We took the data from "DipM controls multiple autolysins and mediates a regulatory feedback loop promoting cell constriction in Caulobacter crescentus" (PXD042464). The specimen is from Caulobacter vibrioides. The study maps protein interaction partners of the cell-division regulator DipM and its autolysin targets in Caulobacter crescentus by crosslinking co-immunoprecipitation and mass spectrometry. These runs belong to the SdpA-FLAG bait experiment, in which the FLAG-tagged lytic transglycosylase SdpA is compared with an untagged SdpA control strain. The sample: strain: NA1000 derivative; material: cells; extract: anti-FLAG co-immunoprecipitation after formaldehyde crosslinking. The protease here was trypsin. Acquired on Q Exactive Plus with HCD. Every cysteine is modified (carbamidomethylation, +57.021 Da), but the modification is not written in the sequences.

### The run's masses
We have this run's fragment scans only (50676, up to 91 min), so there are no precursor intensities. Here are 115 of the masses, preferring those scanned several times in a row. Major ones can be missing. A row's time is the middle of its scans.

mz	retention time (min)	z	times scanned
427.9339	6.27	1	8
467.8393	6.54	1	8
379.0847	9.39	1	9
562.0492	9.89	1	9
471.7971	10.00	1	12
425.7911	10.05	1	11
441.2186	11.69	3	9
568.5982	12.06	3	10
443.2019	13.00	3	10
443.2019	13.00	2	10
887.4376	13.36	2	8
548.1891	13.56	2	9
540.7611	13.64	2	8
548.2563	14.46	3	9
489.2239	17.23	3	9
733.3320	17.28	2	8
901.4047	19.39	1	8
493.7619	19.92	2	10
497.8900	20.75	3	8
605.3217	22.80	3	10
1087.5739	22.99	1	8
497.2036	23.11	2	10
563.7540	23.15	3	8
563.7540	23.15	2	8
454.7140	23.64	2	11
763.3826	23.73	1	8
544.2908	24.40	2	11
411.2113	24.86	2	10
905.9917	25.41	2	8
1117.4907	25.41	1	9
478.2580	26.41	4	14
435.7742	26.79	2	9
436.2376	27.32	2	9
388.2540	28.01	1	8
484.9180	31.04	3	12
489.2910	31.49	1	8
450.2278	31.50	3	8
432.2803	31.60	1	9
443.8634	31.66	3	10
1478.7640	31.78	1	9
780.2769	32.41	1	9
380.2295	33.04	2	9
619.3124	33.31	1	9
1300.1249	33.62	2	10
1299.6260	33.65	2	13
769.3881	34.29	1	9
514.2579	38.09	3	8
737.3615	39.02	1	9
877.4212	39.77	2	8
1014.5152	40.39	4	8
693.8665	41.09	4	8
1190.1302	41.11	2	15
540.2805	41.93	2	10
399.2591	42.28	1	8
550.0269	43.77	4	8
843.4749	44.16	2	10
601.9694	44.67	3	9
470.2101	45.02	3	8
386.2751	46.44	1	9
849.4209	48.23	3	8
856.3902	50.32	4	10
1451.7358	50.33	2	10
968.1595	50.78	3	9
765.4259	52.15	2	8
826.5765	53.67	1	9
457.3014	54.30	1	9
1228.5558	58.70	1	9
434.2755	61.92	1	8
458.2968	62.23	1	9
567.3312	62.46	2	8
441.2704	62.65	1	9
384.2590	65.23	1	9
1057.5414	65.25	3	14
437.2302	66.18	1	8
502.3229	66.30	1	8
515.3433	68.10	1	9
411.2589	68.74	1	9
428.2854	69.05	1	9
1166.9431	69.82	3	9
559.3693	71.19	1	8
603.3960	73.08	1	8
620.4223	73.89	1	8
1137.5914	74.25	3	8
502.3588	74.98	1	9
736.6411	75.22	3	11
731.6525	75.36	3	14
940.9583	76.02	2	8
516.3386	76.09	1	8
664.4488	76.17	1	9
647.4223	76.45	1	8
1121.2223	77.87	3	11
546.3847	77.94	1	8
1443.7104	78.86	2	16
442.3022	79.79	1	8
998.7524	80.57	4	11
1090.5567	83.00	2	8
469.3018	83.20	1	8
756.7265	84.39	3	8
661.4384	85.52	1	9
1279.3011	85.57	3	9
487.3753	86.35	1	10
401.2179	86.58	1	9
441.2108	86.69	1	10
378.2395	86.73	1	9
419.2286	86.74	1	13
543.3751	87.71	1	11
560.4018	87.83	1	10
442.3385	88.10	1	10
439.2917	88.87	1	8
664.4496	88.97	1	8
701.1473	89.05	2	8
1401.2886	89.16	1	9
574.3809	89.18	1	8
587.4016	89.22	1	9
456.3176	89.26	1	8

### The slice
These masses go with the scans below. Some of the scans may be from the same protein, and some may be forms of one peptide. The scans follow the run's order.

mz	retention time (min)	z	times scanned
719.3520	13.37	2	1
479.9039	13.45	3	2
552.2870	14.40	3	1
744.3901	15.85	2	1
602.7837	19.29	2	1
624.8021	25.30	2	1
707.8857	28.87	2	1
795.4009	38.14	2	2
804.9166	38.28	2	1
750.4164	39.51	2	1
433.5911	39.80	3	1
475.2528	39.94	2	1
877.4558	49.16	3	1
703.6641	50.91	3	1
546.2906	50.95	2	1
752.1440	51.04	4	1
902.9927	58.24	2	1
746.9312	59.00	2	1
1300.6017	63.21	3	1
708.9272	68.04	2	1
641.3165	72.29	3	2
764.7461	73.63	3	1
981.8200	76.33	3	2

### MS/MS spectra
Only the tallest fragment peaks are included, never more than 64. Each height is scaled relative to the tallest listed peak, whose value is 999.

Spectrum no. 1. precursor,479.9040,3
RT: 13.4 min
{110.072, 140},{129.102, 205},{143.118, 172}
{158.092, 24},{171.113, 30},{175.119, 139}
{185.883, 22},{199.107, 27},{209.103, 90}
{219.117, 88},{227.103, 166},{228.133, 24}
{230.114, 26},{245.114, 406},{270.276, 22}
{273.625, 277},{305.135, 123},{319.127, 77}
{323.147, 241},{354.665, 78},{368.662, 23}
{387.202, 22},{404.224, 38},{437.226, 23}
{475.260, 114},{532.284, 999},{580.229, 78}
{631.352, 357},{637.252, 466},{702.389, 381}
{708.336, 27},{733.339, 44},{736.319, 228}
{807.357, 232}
Call: HANPCGVAVGATQR, secure
Protein: Bifunctional purine biosynthesis protein PurH (purH, Q9ABY4)
Peak assignments:
m/z 175.119: y1
m/z 404.224: y3
m/z 475.260: y4
m/z 532.284: y5
m/z 631.352: y6
m/z 702.389: y7
m/z 209.103: b2
m/z 323.147: b3
m/z 580.229: b5
m/z 637.252: b6
m/z 319.127: b6++
m/z 736.319: b7
m/z 368.662: b7++
m/z 807.357: b8
m/z 158.092: y1-NH3
m/z 387.202: y3-NH3
m/z 305.135: b3-H2O
m/z 143.118: VA-CO internal
m/z 171.113: VA internal
m/z 228.133: GVA internal
m/z 230.114: TQ internal
m/z 110.072: imm H

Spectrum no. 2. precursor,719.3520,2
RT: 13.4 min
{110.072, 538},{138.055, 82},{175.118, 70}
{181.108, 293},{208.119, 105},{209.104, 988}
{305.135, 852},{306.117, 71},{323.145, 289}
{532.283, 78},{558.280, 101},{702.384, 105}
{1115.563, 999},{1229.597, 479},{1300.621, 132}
Same neutral mass as scan 1, in a different charge state and at about the same time. Shared peaks include scan 1's b2, b3, y1, y5 and y7.
Call: HANPCGVAVGATQR, probable
Protein: Bifunctional purine biosynthesis protein PurH (purH, Q9ABY4)
Peak assignments:
m/z 175.118: y1
m/z 532.283: y5
m/z 702.384: y7
m/z 1115.563: y11
m/z 558.280: y11++
m/z 1229.597: y12
m/z 1300.621: y13
m/z 209.104: b2
m/z 323.145: b3
m/z 305.135: b3-H2O
m/z 306.117: b3-NH3
m/z 181.108: a2
m/z 110.072: imm H

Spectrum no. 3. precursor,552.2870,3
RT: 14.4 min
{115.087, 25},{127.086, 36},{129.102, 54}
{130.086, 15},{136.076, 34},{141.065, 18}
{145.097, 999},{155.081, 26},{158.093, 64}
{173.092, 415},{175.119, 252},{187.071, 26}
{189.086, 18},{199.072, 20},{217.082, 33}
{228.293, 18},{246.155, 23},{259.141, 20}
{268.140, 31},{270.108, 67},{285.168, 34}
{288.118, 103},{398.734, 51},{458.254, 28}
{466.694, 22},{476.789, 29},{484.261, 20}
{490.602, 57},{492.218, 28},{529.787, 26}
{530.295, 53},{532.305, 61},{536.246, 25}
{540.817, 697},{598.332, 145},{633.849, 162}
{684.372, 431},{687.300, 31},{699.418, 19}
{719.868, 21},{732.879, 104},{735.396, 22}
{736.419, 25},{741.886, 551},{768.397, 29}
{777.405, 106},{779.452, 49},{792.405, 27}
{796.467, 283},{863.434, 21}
Call: TADTADQRPPVQTVR, secure
Protein: Sulfate transport system permease protein CysT (CCNA_01668, A0A0H3C9Z3)
Peak assignments:
m/z 175.119: y1
m/z 699.418: y6
m/z 796.467: y7
m/z 398.734: y7++
m/z 476.789: y8++
m/z 540.817: y9++
m/z 598.332: y10++
m/z 633.849: y11++
m/z 684.372: y12++
m/z 741.886: y13++
m/z 777.405: y14++
m/z 173.092: b2
m/z 288.118: b3
m/z 158.093: y1-NH3
m/z 532.305: y9-NH3++
m/z 732.879: y13-H2O++
m/z 768.397: y14-H2O++
m/z 155.081: b2-H2O
m/z 270.108: b3-H2O
m/z 145.097: a2
m/z 187.071: AD internal
m/z 189.086: DT-CO internal
m/z 199.072: DT-H2O internal
m/z 217.082: DT internal
m/z 285.168: QR internal

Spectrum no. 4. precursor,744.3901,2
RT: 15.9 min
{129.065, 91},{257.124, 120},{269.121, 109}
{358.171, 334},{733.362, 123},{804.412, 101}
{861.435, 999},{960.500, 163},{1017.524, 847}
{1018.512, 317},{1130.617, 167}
Call: AGQTLGVGAGQMNRK, secure
Protein: Bifunctional purine biosynthesis protein PurH (purH, Q9ABY4)
Peak assignments:
m/z 804.412: y7
m/z 861.435: y8
m/z 960.500: y9
m/z 1017.524: y10
m/z 129.065: b2
m/z 257.124: b3
m/z 358.171: b4

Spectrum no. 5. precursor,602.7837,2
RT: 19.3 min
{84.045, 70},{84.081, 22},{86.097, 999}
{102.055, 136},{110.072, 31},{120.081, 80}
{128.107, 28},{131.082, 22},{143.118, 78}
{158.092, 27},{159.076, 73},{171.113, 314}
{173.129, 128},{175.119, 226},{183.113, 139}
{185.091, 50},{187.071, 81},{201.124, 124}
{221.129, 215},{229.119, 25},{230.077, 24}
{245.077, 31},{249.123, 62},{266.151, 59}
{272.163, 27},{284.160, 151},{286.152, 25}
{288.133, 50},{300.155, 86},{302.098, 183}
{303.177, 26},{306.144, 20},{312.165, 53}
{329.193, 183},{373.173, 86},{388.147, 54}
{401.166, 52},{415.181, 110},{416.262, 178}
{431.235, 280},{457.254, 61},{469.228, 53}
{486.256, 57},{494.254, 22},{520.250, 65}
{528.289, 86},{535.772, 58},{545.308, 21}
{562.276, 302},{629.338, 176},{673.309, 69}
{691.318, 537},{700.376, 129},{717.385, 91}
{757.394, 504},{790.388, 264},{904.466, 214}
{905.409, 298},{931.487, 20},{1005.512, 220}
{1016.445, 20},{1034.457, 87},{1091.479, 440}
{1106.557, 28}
Call: IGEDVEMGAQR, secure
Protein: Uncharacterized protein (CCNA_03102, A0A0H3CCD8)
Peak assignments:
m/z 175.119: y1
m/z 303.177: y2
m/z 431.235: y4
m/z 562.276: y5
m/z 691.318: y6
m/z 790.388: y7
m/z 905.409: y8
m/z 1034.457: y9
m/z 1091.479: y10
m/z 171.113: b2
m/z 300.155: b3
m/z 415.181: b4
m/z 158.092: y1-NH3
m/z 286.152: y2-NH3
m/z 673.309: y6-H2O
m/z 1016.445: y9-H2O
m/z 143.118: a2
m/z 272.163: a3
m/z 159.076: GE-CO internal
m/z 187.071: GE internal
m/z 229.119: VE internal
m/z 245.077: ED internal
m/z 302.098: GED internal
m/z 401.166: GEDV internal
m/z 84.045: imm E-H2O
m/z 86.097: imm L/I
m/z 102.055: imm E
Further peaks fit a co-eluting peptide: VTTFGATAQPGR, charge 2, m/z 603.32; its peaks: b2 201.124, y3 329.193, y4 457.254, y5 528.289, y6 629.338, y7 700.376, y8 757.394, y9 904.466, y10 1005.512, y11 1106.557

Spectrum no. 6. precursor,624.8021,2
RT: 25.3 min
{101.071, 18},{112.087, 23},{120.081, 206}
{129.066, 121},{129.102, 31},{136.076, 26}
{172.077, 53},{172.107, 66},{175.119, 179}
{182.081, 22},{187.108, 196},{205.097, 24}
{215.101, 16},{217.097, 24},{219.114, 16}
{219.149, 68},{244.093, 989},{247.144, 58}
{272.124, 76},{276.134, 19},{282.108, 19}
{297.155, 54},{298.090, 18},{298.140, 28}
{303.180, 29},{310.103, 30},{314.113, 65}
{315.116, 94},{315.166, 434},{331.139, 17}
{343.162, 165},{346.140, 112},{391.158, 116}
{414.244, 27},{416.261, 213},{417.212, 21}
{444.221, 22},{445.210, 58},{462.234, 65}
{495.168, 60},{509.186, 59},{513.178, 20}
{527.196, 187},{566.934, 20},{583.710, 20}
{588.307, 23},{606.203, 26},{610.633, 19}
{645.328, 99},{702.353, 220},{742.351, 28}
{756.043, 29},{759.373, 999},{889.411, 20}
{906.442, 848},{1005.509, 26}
Call: AGDVFGGGGDLQR, secure
Protein: Uncharacterized protein (CCNA_03974, A0A0H3J4A0)
Peak assignments:
m/z 175.119: y1
m/z 303.180: y2
m/z 416.261: y3
m/z 588.307: y5
m/z 645.328: y6
m/z 702.353: y7
m/z 759.373: y8
m/z 906.442: y9
m/z 1005.509: y10
m/z 129.066: b2
m/z 244.093: b3
m/z 343.162: b4
m/z 742.351: y8-NH3
m/z 889.411: y9-NH3
m/z 445.210: y9-NH3++
m/z 101.071: a2
m/z 315.166: a4
m/z 187.108: DV-CO internal
m/z 205.097: FG internal
m/z 215.101: DV internal
m/z 219.149: VF-CO internal
m/z 247.144: VF internal
m/z 272.124: GDV internal
m/z 112.087: imm R-NH3
m/z 120.081: imm F

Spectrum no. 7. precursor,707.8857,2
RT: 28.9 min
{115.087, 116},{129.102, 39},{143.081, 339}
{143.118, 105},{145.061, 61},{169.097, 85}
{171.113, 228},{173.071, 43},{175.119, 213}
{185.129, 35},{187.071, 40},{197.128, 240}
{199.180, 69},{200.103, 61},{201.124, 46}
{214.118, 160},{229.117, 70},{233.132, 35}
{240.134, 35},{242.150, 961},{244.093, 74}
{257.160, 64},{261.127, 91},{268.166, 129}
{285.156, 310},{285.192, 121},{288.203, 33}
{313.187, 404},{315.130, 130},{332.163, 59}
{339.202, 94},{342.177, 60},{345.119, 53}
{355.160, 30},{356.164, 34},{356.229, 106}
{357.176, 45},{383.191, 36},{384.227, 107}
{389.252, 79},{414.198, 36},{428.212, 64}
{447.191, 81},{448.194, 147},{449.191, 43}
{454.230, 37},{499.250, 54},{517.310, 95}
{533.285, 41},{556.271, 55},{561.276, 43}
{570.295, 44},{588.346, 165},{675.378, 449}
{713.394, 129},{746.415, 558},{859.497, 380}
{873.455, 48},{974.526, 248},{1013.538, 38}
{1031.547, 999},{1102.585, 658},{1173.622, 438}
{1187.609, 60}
Call: AAVAAGDLASAQTIR, secure
Protein: Uncharacterized protein (CCNA_03102, A0A0H3CCD8)
Peak assignments:
m/z 175.119: y1
m/z 288.203: y2
m/z 389.252: y3
m/z 517.310: y4
m/z 588.346: y5
m/z 675.378: y6
m/z 746.415: y7
m/z 859.497: y8
m/z 974.526: y9
m/z 1031.547: y10
m/z 1102.585: y11
m/z 1173.622: y12
m/z 143.081: b2
m/z 242.150: b3
m/z 313.187: b4
m/z 384.227: b5
m/z 556.271: b7
m/z 1013.538: y10-H2O
m/z 115.087: a2
m/z 285.192: a4
m/z 356.229: a5
m/z 143.118: AV-CO internal
m/z 171.113: AV internal
m/z 185.129: LA internal
m/z 200.103: AQ internal
m/z 201.124: DL-CO internal
m/z 229.117: DL internal
m/z 244.093: AGD internal
m/z 315.130: AAGD internal
m/z 357.176: AGDL internal

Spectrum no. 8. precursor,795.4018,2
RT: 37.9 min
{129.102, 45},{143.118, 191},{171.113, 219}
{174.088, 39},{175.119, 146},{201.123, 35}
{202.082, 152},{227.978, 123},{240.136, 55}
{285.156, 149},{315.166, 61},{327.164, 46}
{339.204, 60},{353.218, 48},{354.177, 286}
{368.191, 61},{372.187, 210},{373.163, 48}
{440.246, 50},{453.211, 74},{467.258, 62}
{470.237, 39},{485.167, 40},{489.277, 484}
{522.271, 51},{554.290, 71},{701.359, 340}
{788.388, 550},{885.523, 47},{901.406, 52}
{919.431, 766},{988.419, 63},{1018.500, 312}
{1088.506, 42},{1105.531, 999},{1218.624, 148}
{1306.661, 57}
Call: AVNSLSVMSPDGGLSR, secure
Protein: RNA polymerase sigma factor RpoH (rpoH, B8H3C3)
Peak assignments:
m/z 175.119: y1
m/z 489.277: y5
m/z 701.359: y7
m/z 788.388: y8
m/z 919.431: y9
m/z 1018.500: y10
m/z 1105.531: y11
m/z 1218.624: y12
m/z 171.113: b2
m/z 285.156: b3
m/z 372.187: b4
m/z 1088.506: y11-NH3
m/z 354.177: b4-H2O
m/z 467.258: b5-H2O
m/z 554.290: b6-H2O
m/z 143.118: a2
m/z 174.088: NS-CO internal
m/z 201.123: SL internal
m/z 202.082: NS internal
m/z 315.166: NSL internal

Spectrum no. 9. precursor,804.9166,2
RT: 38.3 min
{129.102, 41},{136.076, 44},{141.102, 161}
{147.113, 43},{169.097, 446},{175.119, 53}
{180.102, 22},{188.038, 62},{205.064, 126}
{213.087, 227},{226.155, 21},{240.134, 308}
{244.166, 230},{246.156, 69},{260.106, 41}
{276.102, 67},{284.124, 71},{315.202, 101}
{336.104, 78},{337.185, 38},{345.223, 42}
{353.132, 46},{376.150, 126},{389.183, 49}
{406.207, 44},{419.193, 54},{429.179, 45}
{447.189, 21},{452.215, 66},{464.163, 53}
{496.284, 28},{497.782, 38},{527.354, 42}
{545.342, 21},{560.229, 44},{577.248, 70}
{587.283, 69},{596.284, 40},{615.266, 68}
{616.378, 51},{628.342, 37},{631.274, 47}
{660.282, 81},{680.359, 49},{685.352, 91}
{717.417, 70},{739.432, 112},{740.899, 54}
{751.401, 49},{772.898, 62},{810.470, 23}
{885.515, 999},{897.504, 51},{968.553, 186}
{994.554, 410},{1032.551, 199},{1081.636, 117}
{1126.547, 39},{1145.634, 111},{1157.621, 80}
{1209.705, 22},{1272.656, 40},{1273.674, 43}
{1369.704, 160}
Call: PAAPDYPSAPDLVAPK, secure
Protein: Bifunctional purine biosynthesis protein PurH (purH, Q9ABY4)
Peak assignments:
m/z 147.113: y1
m/z 244.166: y2
m/z 315.202: y3
m/z 527.354: y5
m/z 739.432: y7
m/z 810.470: y8
m/z 897.504: y9
m/z 994.554: y10
m/z 497.782: y10++
m/z 1157.621: y11
m/z 1272.656: y12
m/z 1369.704: y13
m/z 685.352: y13++
m/z 169.097: b2
m/z 240.134: b3
m/z 337.185: b4
m/z 452.215: b5
m/z 129.102: y1-H2O
m/z 226.155: y2-H2O
m/z 141.102: a2
m/z 284.124: APD internal
m/z 376.150: PDY internal
m/z 419.193: YPSA internal
m/z 447.189: APDY internal
m/z 631.274: PDYPSA internal
m/z 136.076: imm Y
Further peaks fit a co-eluting peptide: GM(ox)MQLM(ox)PATASLVAR, charge 2, m/z 804.90; its peaks: y1 175.119, b2 205.064, y2 246.156, b3 336.104, y3 345.223, b4 464.163, y5 545.342, b5 577.248, y6 616.378, y9 885.515, y10 1032.551, y11 1145.634

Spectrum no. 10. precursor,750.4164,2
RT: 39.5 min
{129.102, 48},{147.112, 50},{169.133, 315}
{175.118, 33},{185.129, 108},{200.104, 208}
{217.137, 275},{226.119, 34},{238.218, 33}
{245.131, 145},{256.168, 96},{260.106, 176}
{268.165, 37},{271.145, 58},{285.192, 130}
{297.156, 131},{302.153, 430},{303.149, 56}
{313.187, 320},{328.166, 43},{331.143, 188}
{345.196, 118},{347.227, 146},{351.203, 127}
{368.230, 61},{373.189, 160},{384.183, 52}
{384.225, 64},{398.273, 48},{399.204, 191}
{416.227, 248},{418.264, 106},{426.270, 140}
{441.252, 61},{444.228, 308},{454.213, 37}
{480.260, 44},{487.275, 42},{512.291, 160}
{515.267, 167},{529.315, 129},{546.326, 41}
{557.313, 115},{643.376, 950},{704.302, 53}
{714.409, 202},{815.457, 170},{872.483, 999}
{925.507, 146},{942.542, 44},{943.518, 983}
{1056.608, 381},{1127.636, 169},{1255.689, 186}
Call: LMGAALAGTAPGAASLK, secure
Protein: Uncharacterized protein (CCNA_03102, A0A0H3CCD8)
Peak assignments:
m/z 147.112: y1
m/z 347.227: y3
m/z 418.264: y4
m/z 546.326: y6
m/z 643.376: y7
m/z 714.409: y8
m/z 815.457: y9
m/z 872.483: y10
m/z 943.518: y11
m/z 1056.608: y12
m/z 1127.636: y13
m/z 1255.689: y15
m/z 245.131: b2
m/z 302.153: b3
m/z 373.189: b4
m/z 444.228: b5
m/z 557.313: b6
m/z 129.102: y1-H2O
m/z 925.507: y11-H2O
m/z 217.137: a2
m/z 345.196: a4
m/z 529.315: a6
m/z 185.129: AL internal
m/z 200.104: GAA internal
m/z 226.119: APG internal
m/z 260.106: MGA internal
m/z 297.156: APGA internal
m/z 313.187: GAAL internal
m/z 331.143: MGAA internal

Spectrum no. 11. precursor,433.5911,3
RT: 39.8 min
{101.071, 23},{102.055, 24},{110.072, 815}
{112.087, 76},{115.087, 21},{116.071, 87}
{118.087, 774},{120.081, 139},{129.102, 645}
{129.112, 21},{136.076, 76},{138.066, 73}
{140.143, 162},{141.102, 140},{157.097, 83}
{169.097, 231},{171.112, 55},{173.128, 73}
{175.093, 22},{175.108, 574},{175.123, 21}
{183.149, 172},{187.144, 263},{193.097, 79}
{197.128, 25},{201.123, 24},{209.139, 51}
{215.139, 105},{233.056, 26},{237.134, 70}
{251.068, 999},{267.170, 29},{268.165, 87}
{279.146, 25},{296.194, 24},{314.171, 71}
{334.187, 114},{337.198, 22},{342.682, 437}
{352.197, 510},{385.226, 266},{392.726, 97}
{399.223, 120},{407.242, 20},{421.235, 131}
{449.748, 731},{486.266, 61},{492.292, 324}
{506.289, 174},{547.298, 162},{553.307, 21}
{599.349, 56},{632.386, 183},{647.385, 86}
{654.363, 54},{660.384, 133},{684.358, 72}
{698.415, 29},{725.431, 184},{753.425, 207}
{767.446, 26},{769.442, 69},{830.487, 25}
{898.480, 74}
Call: TLHPVVHGGLLGV, secure
Protein: Bifunctional purine biosynthesis protein PurH (purH, Q9ABY4)
Peak assignments:
m/z 118.087: y1
m/z 175.108: y2
m/z 215.139: b2
m/z 352.197: b3
m/z 647.385: b6
m/z 392.726: b7++
m/z 421.235: b8++
m/z 898.480: b9
m/z 449.748: b9++
m/z 506.289: b10++
m/z 157.097: y2-H2O
m/z 197.128: b2-H2O
m/z 334.187: b3-H2O
m/z 187.144: a2
m/z 171.112: GL internal
m/z 209.139: VH-CO internal
m/z 237.134: VH internal
m/z 296.194: PVV internal
m/z 547.298: PVVHGG internal
m/z 110.072: imm H

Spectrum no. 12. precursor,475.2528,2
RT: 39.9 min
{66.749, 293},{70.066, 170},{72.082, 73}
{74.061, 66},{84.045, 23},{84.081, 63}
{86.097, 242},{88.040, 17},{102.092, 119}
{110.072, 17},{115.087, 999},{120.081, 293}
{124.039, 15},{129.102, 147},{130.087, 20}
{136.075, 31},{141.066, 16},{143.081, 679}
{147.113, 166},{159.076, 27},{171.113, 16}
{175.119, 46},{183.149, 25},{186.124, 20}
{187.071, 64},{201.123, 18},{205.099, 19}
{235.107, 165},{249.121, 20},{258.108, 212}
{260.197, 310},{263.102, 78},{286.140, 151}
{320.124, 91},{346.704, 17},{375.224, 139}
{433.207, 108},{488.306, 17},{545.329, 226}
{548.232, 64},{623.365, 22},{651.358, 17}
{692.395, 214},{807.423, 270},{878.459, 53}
Call: AADFGLDLK, secure
Protein: Bifunctional purine biosynthesis protein PurH (purH, Q9ABY4)
Peak assignments:
m/z 147.113: y1
m/z 260.197: y2
m/z 375.224: y3
m/z 488.306: y4
m/z 545.329: y5
m/z 692.395: y6
m/z 346.704: y6++
m/z 807.423: y7
m/z 878.459: y8
m/z 143.081: b2
m/z 258.108: b3
m/z 129.102: y1-H2O
m/z 130.087: y1-NH3
m/z 115.087: a2
m/z 159.076: AD-CO internal
m/z 171.113: GL internal
m/z 187.071: AD internal
m/z 205.099: FG internal
m/z 235.107: DF-CO internal
m/z 263.102: DF internal
m/z 286.140: GLD internal
m/z 320.124: DFG internal
m/z 433.207: DFGL internal
m/z 84.081: imm K-NH3
m/z 86.097: imm L/I
m/z 88.040: imm D
m/z 120.081: imm F

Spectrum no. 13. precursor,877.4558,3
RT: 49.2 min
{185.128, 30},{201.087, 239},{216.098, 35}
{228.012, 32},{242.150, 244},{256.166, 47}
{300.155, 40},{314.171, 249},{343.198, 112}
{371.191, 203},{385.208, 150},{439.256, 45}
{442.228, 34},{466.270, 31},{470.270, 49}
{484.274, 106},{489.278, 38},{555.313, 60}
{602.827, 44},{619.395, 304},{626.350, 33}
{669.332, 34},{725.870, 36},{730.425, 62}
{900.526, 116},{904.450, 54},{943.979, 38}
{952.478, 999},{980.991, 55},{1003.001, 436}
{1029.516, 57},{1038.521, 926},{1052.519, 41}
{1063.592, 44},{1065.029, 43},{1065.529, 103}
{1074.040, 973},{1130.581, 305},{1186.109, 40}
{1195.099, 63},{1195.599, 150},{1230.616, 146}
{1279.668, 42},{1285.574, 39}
Call: AVAELAATPGVTSEEGRQEDLAFLR, probable
Protein: NAD-specific glutamate dehydrogenase GdhZ (gdhZ, A0A0H3C571)
Peak assignments:
m/z 619.395: y5
m/z 602.827: y10++
m/z 952.478: y17++
m/z 1003.001: y18++
m/z 1038.521: y19++
m/z 1074.040: y20++
m/z 1130.581: y21++
m/z 1195.099: y22++
m/z 1230.616: y23++
m/z 242.150: b3
m/z 371.191: b4
m/z 484.274: b5
m/z 555.313: b6
m/z 626.350: b7
m/z 489.278: y4-NH3
m/z 1029.516: y19-H2O++
m/z 1065.029: y20-H2O++
m/z 1065.529: y20-NH3++
m/z 466.270: b5-H2O
m/z 343.198: a4
m/z 185.128: LA internal
m/z 201.087: AE internal
m/z 256.166: LAA internal
m/z 300.155: VAE internal
m/z 314.171: AEL internal
m/z 385.208: AELA internal
m/z 442.228: PGVTS internal
m/z 1195.599: y22++ M+1

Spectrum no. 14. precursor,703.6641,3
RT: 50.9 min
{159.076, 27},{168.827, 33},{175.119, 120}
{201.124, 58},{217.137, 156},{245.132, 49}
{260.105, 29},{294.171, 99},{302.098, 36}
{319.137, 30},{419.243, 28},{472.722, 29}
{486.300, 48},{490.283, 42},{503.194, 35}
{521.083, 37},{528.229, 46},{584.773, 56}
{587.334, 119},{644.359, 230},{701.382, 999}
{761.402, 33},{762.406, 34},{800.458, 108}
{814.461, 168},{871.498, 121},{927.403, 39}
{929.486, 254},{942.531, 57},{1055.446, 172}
Call: GGSYAECVENIDIGGPAMIR, probable
Protein: Bifunctional purine biosynthesis protein PurH (purH, Q9ABY4)
Peak assignments:
m/z 175.119: y1
m/z 419.243: y3
m/z 490.283: y4
m/z 587.334: y5
m/z 294.171: y5++
m/z 644.359: y6
m/z 701.382: y7
m/z 814.461: y8
m/z 929.486: y9
m/z 217.137: MI-CO internal
m/z 245.132: MI internal
m/z 260.105: CV internal
m/z 503.194: CVEN internal

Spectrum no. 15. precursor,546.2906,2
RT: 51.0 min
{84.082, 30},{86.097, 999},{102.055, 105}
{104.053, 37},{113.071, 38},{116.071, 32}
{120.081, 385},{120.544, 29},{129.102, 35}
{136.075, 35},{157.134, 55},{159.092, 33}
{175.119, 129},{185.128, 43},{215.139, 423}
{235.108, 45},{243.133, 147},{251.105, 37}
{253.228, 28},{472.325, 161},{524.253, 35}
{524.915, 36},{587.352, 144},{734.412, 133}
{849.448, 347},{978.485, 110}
Call: LEDFDALLR, secure
Protein: MA superfamily peptidase (CCNA_01121, A0A0H3C5N3)
Peak assignments:
m/z 175.119: y1
m/z 472.325: y4
m/z 587.352: y5
m/z 734.412: y6
m/z 849.448: y7
m/z 978.485: y8
m/z 243.133: b2
m/z 215.139: a2
m/z 157.134: AL-CO internal
m/z 185.128: AL internal
m/z 86.097: imm L/I
m/z 102.055: imm E
m/z 120.081: imm F

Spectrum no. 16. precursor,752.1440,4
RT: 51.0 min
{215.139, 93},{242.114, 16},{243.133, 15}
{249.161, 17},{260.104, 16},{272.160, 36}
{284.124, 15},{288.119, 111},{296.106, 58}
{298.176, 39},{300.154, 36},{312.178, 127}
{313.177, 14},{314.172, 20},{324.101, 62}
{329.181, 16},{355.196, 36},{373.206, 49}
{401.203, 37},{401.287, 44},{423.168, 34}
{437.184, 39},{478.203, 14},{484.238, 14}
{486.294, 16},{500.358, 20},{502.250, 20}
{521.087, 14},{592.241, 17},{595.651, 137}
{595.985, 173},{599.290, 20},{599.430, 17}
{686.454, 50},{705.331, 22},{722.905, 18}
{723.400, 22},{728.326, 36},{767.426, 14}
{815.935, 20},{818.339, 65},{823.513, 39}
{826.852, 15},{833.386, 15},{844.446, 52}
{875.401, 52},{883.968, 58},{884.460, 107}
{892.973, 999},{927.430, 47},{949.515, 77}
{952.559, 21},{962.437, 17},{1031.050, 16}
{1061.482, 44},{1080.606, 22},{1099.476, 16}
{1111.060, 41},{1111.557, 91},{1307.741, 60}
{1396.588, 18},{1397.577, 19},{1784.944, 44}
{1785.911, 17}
Call: LTTGIEAVCYIPGEGHNLQEHSVVLIR, secure
Protein: Small ribosomal subunit protein uS12 (rpsL, B8H416)
Peak assignments:
m/z 401.287: y3
m/z 500.358: y4
m/z 599.430: y5
m/z 686.454: y6
m/z 823.513: y7
m/z 952.559: y8
m/z 1080.606: y9
m/z 1307.741: y11
m/z 722.905: y12++
m/z 815.935: y14++
m/z 844.446: y15++
m/z 1784.944: y16
m/z 892.973: y16++
m/z 595.651: y16+++
m/z 949.515: y17++
m/z 1031.050: y18++
m/z 1111.060: y19++
m/z 215.139: b2
m/z 373.206: b4
m/z 486.294: b5
m/z 883.968: y16-H2O++
m/z 884.460: y16-NH3++
m/z 298.176: b3-H2O
m/z 355.196: b4-H2O
m/z 767.426: b8-H2O
m/z 243.133: IE internal
m/z 260.104: VC internal
m/z 272.160: TGI internal
m/z 284.124: PGE internal
m/z 296.106: CY-CO internal
m/z 300.154: GIE internal
m/z 314.172: IEA internal
m/z 324.101: CY internal
m/z 423.168: VCY internal
m/z 437.184: CYI internal
m/z 478.203: PGEGH internal
m/z 595.985: y16+++ M+1
m/z 723.400: y12++ M+1
m/z 1111.557: y19++ M+1
Further peaks fit a co-eluting peptide: SAELTVQQGYDWFETADHR, charge 3, m/z 751.68; its peaks: b3 288.119, y2 312.178, b4 401.203, b5 502.250, y5 599.290, y7 875.401, y8 1061.482, y11 1396.588

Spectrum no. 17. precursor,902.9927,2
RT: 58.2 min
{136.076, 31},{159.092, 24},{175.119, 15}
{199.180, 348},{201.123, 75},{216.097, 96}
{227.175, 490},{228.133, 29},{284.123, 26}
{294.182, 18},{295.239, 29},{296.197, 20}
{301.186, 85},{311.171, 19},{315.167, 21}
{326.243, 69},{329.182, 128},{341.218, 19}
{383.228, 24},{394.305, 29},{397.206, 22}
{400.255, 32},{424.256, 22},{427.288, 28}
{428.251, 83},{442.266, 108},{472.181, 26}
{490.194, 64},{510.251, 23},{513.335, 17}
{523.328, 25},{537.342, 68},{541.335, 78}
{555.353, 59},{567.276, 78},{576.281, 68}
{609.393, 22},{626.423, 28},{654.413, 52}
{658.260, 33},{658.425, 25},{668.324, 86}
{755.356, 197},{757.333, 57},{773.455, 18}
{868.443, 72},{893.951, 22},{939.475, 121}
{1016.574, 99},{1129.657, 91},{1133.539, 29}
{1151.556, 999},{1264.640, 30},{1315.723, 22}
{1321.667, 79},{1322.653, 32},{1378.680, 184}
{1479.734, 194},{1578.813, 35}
Call: LLVTGGLPDALSTGDTFK, secure
Protein: Bifunctional purine biosynthesis protein PurH (purH, Q9ABY4)
Peak assignments:
m/z 294.182: y2
m/z 510.251: y4
m/z 567.276: y5
m/z 668.324: y6
m/z 755.356: y7
m/z 868.443: y8
m/z 939.475: y9
m/z 1151.556: y11
m/z 576.281: y11++
m/z 1264.640: y12
m/z 1321.667: y13
m/z 1378.680: y14
m/z 1479.734: y15
m/z 1578.813: y16
m/z 227.175: b2
m/z 326.243: b3
m/z 427.288: b4
m/z 541.335: b6
m/z 654.413: b7
m/z 1133.539: y11-H2O
m/z 523.328: b6-H2O
m/z 199.180: a2
m/z 513.335: a6
m/z 626.423: a7
m/z 201.123: VT internal
m/z 216.097: TGG internal
m/z 228.133: GGL internal
m/z 284.123: PDA internal
m/z 315.167: VTGG internal
m/z 329.182: TGGL internal
m/z 397.206: LPDA internal

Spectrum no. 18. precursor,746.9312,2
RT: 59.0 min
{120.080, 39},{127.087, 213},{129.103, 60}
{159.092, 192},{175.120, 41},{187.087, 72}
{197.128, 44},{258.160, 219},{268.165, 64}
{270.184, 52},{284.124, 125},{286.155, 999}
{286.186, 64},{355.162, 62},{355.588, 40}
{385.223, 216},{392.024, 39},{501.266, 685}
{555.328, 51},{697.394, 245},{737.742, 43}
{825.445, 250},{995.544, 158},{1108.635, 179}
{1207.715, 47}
Call: VWVLGIGAPVPADAK, secure
Protein: GumN superfamily protein (CCNA_00734, A0A0H3C655)
Peak assignments:
m/z 501.266: y5
m/z 697.394: y7
m/z 825.445: y9
m/z 995.544: y11
m/z 1108.635: y12
m/z 286.155: b2
m/z 385.223: b3
m/z 555.328: b5
m/z 129.103: y1-H2O
m/z 258.160: a2
m/z 197.128: PV internal
m/z 268.165: APV internal
m/z 284.124: PAD internal
m/z 355.162: PADA internal
m/z 159.092: imm W

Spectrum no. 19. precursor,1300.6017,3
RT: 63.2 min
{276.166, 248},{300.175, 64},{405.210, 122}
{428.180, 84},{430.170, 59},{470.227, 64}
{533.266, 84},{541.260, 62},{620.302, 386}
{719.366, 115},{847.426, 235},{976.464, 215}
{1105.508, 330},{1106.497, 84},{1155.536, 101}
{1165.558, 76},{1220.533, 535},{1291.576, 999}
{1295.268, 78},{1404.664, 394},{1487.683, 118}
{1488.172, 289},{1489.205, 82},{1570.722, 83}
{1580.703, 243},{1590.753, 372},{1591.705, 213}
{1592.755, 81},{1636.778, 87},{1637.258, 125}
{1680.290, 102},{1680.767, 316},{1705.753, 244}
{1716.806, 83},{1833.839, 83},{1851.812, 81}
Call: LSGPDASLNAPLRADGESEWQDWLADEEQVSQETR, secure
Protein: RNA polymerase sigma factor RpoH (rpoH, B8H3C3)
Peak assignments:
m/z 276.166: y2
m/z 405.210: y3
m/z 533.266: y4
m/z 620.302: y5
m/z 719.366: y6
m/z 847.426: y7
m/z 976.464: y8
m/z 1105.508: y9
m/z 1220.533: y10
m/z 1291.576: y11
m/z 1404.664: y12
m/z 1590.753: y13
m/z 1705.753: y14
m/z 1833.839: y15
m/z 1487.683: y25++
m/z 1636.778: y28++
m/z 1680.290: y29++
m/z 470.227: b5
m/z 541.260: b6
m/z 1155.536: b22++
m/z 430.170: WQD internal
m/z 1488.172: y25++ M+1

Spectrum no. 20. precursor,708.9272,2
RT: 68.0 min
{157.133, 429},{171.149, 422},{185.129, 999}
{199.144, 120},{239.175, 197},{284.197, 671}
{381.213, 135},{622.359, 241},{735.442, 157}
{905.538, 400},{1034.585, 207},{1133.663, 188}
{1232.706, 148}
Call: AIVVEGLLGLAYAK, secure
Protein: Uncharacterized protein (CCNA_03102, A0A0H3CCD8)
Peak assignments:
m/z 381.213: y3
m/z 622.359: y6
m/z 735.442: y7
m/z 905.538: y9
m/z 1034.585: y10
m/z 1133.663: y11
m/z 1232.706: y12
m/z 185.129: b2
m/z 284.197: b3
m/z 157.133: a2
m/z 171.149: VV-CO internal
m/z 199.144: VV internal

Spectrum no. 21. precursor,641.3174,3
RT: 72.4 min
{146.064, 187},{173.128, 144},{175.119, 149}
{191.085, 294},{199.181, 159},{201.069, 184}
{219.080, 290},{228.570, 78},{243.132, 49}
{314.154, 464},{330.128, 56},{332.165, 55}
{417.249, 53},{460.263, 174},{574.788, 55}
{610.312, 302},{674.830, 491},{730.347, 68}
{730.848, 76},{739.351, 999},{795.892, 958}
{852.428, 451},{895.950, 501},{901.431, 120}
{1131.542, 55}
Call: MSLLEEAMVELTDRER, secure
Protein: RNA polymerase sigma factor RpoH (rpoH, B8H3C3)
Peak assignments:
m/z 175.119: y1
m/z 460.263: y3
m/z 574.788: y9++
m/z 610.312: y10++
m/z 674.830: y11++
m/z 739.351: y12++
m/z 795.892: y13++
m/z 852.428: y14++
m/z 895.950: y15++
m/z 219.080: b2
m/z 332.165: b3
m/z 901.431: y7-NH3
m/z 1131.542: y9-NH3
m/z 730.347: y12-H2O++
m/z 730.848: y12-NH3++
m/z 201.069: b2-H2O
m/z 314.154: b3-H2O
m/z 191.085: a2
m/z 243.132: LE internal
m/z 330.128: EEA internal

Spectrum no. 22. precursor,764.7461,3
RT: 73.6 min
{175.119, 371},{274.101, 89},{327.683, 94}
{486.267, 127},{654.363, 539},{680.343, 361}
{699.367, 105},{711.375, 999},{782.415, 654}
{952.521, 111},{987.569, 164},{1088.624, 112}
Call: SGEAGLLALSIAADAGLAGPAPVDR, probable
Protein: Uncharacterized protein (CCNA_03102, A0A0H3CCD8)
Peak assignments:
m/z 175.119: y1
m/z 486.267: y4
m/z 654.363: y6
m/z 327.683: y6++
m/z 711.375: y7
m/z 782.415: y8
m/z 952.521: y10
m/z 274.101: b3
m/z 699.367: b8

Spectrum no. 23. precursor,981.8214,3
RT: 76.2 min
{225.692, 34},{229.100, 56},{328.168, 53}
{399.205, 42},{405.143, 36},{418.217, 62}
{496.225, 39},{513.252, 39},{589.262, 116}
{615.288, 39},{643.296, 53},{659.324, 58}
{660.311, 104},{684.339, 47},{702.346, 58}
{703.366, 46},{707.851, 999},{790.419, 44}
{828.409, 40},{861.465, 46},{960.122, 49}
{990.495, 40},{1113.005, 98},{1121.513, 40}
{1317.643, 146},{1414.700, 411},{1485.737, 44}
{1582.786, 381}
Call: no peptide assigned

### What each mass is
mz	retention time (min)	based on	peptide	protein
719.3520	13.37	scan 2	HANPCGVAVGATQR	purH
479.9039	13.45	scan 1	HANPCGVAVGATQR	purH
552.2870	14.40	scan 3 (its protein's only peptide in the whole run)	TADTADQRPPVQTVR	Sulfate transport system permease protein CysT (A0A0H3C9Z3) (rests on one peptide)
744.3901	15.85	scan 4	AGQTLGVGAGQMNRK	purH
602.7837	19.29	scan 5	IGEDVEMGAQR	Uncharacterized protein (A0A0H3CCD8)
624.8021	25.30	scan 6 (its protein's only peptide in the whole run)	AGDVFGGGGDLQR	Uncharacterized protein (A0A0H3J4A0) (rests on one peptide)
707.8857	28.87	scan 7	AAVAAGDLASAQTIR	Uncharacterized protein (A0A0H3CCD8)
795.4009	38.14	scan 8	AVNSLSVMSPDGGLSR	rpoH
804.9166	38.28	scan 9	PAAPDYPSAPDLVAPK	purH
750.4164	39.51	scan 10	LMGAALAGTAPGAASLK	Uncharacterized protein (A0A0H3CCD8)
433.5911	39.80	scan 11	TLHPVVHGGLLGV	purH
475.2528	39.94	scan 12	AADFGLDLK	purH
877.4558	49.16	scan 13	AVAELAATPGVTSEEGRQEDLAFLR	gdhZ
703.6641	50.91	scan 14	GGSYAECVENIDIGGPAMIR	purH
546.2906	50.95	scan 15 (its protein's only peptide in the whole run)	LEDFDALLR	MA superfamily peptidase (A0A0H3C5N3) (rests on one peptide)
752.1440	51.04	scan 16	LTTGIEAVCYIPGEGHNLQEHSVVLIR	rpsL
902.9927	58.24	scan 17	LLVTGGLPDALSTGDTFK	purH
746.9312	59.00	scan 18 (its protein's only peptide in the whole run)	VWVLGIGAPVPADAK	GumN superfamily protein (A0A0H3C655) (rests on one peptide)
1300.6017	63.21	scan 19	LSGPDASLNAPLRADGESEWQDWLADEEQVSQETR	rpoH
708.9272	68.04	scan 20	AIVVEGLLGLAYAK	Uncharacterized protein (A0A0H3CCD8)
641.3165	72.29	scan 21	MSLLEEAMVELTDRER	rpoH
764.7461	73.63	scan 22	SGEAGLLALSIAADAGLAGPAPVDR	Uncharacterized protein (A0A0H3CCD8)
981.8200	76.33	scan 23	unknown	-

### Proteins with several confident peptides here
- Scans 1, 2, 4, 9, 11, 12, 14 and 17: 7 peptides of Bifunctional purine biosynthesis protein PurH (purH, Q9ABY4). These scans cover residues 2-17, 79-91, 126-145, 288-301, 363-380, 437-451 and 461-469 of its 529 residues.
- Scans 5, 7, 10, 20 and 22: 5 peptides of Uncharacterized protein (CCNA_03102, A0A0H3CCD8). These scans cover residues 103-113, 211-227, 325-339, 439-463 and 481-494 of its 494 residues.
- Scans 8, 19 and 21: 3 peptides of RNA polymerase sigma factor RpoH (rpoH, B8H3C3). These scans cover residues 2-17, 179-213 and 224-239 of its 295 residues.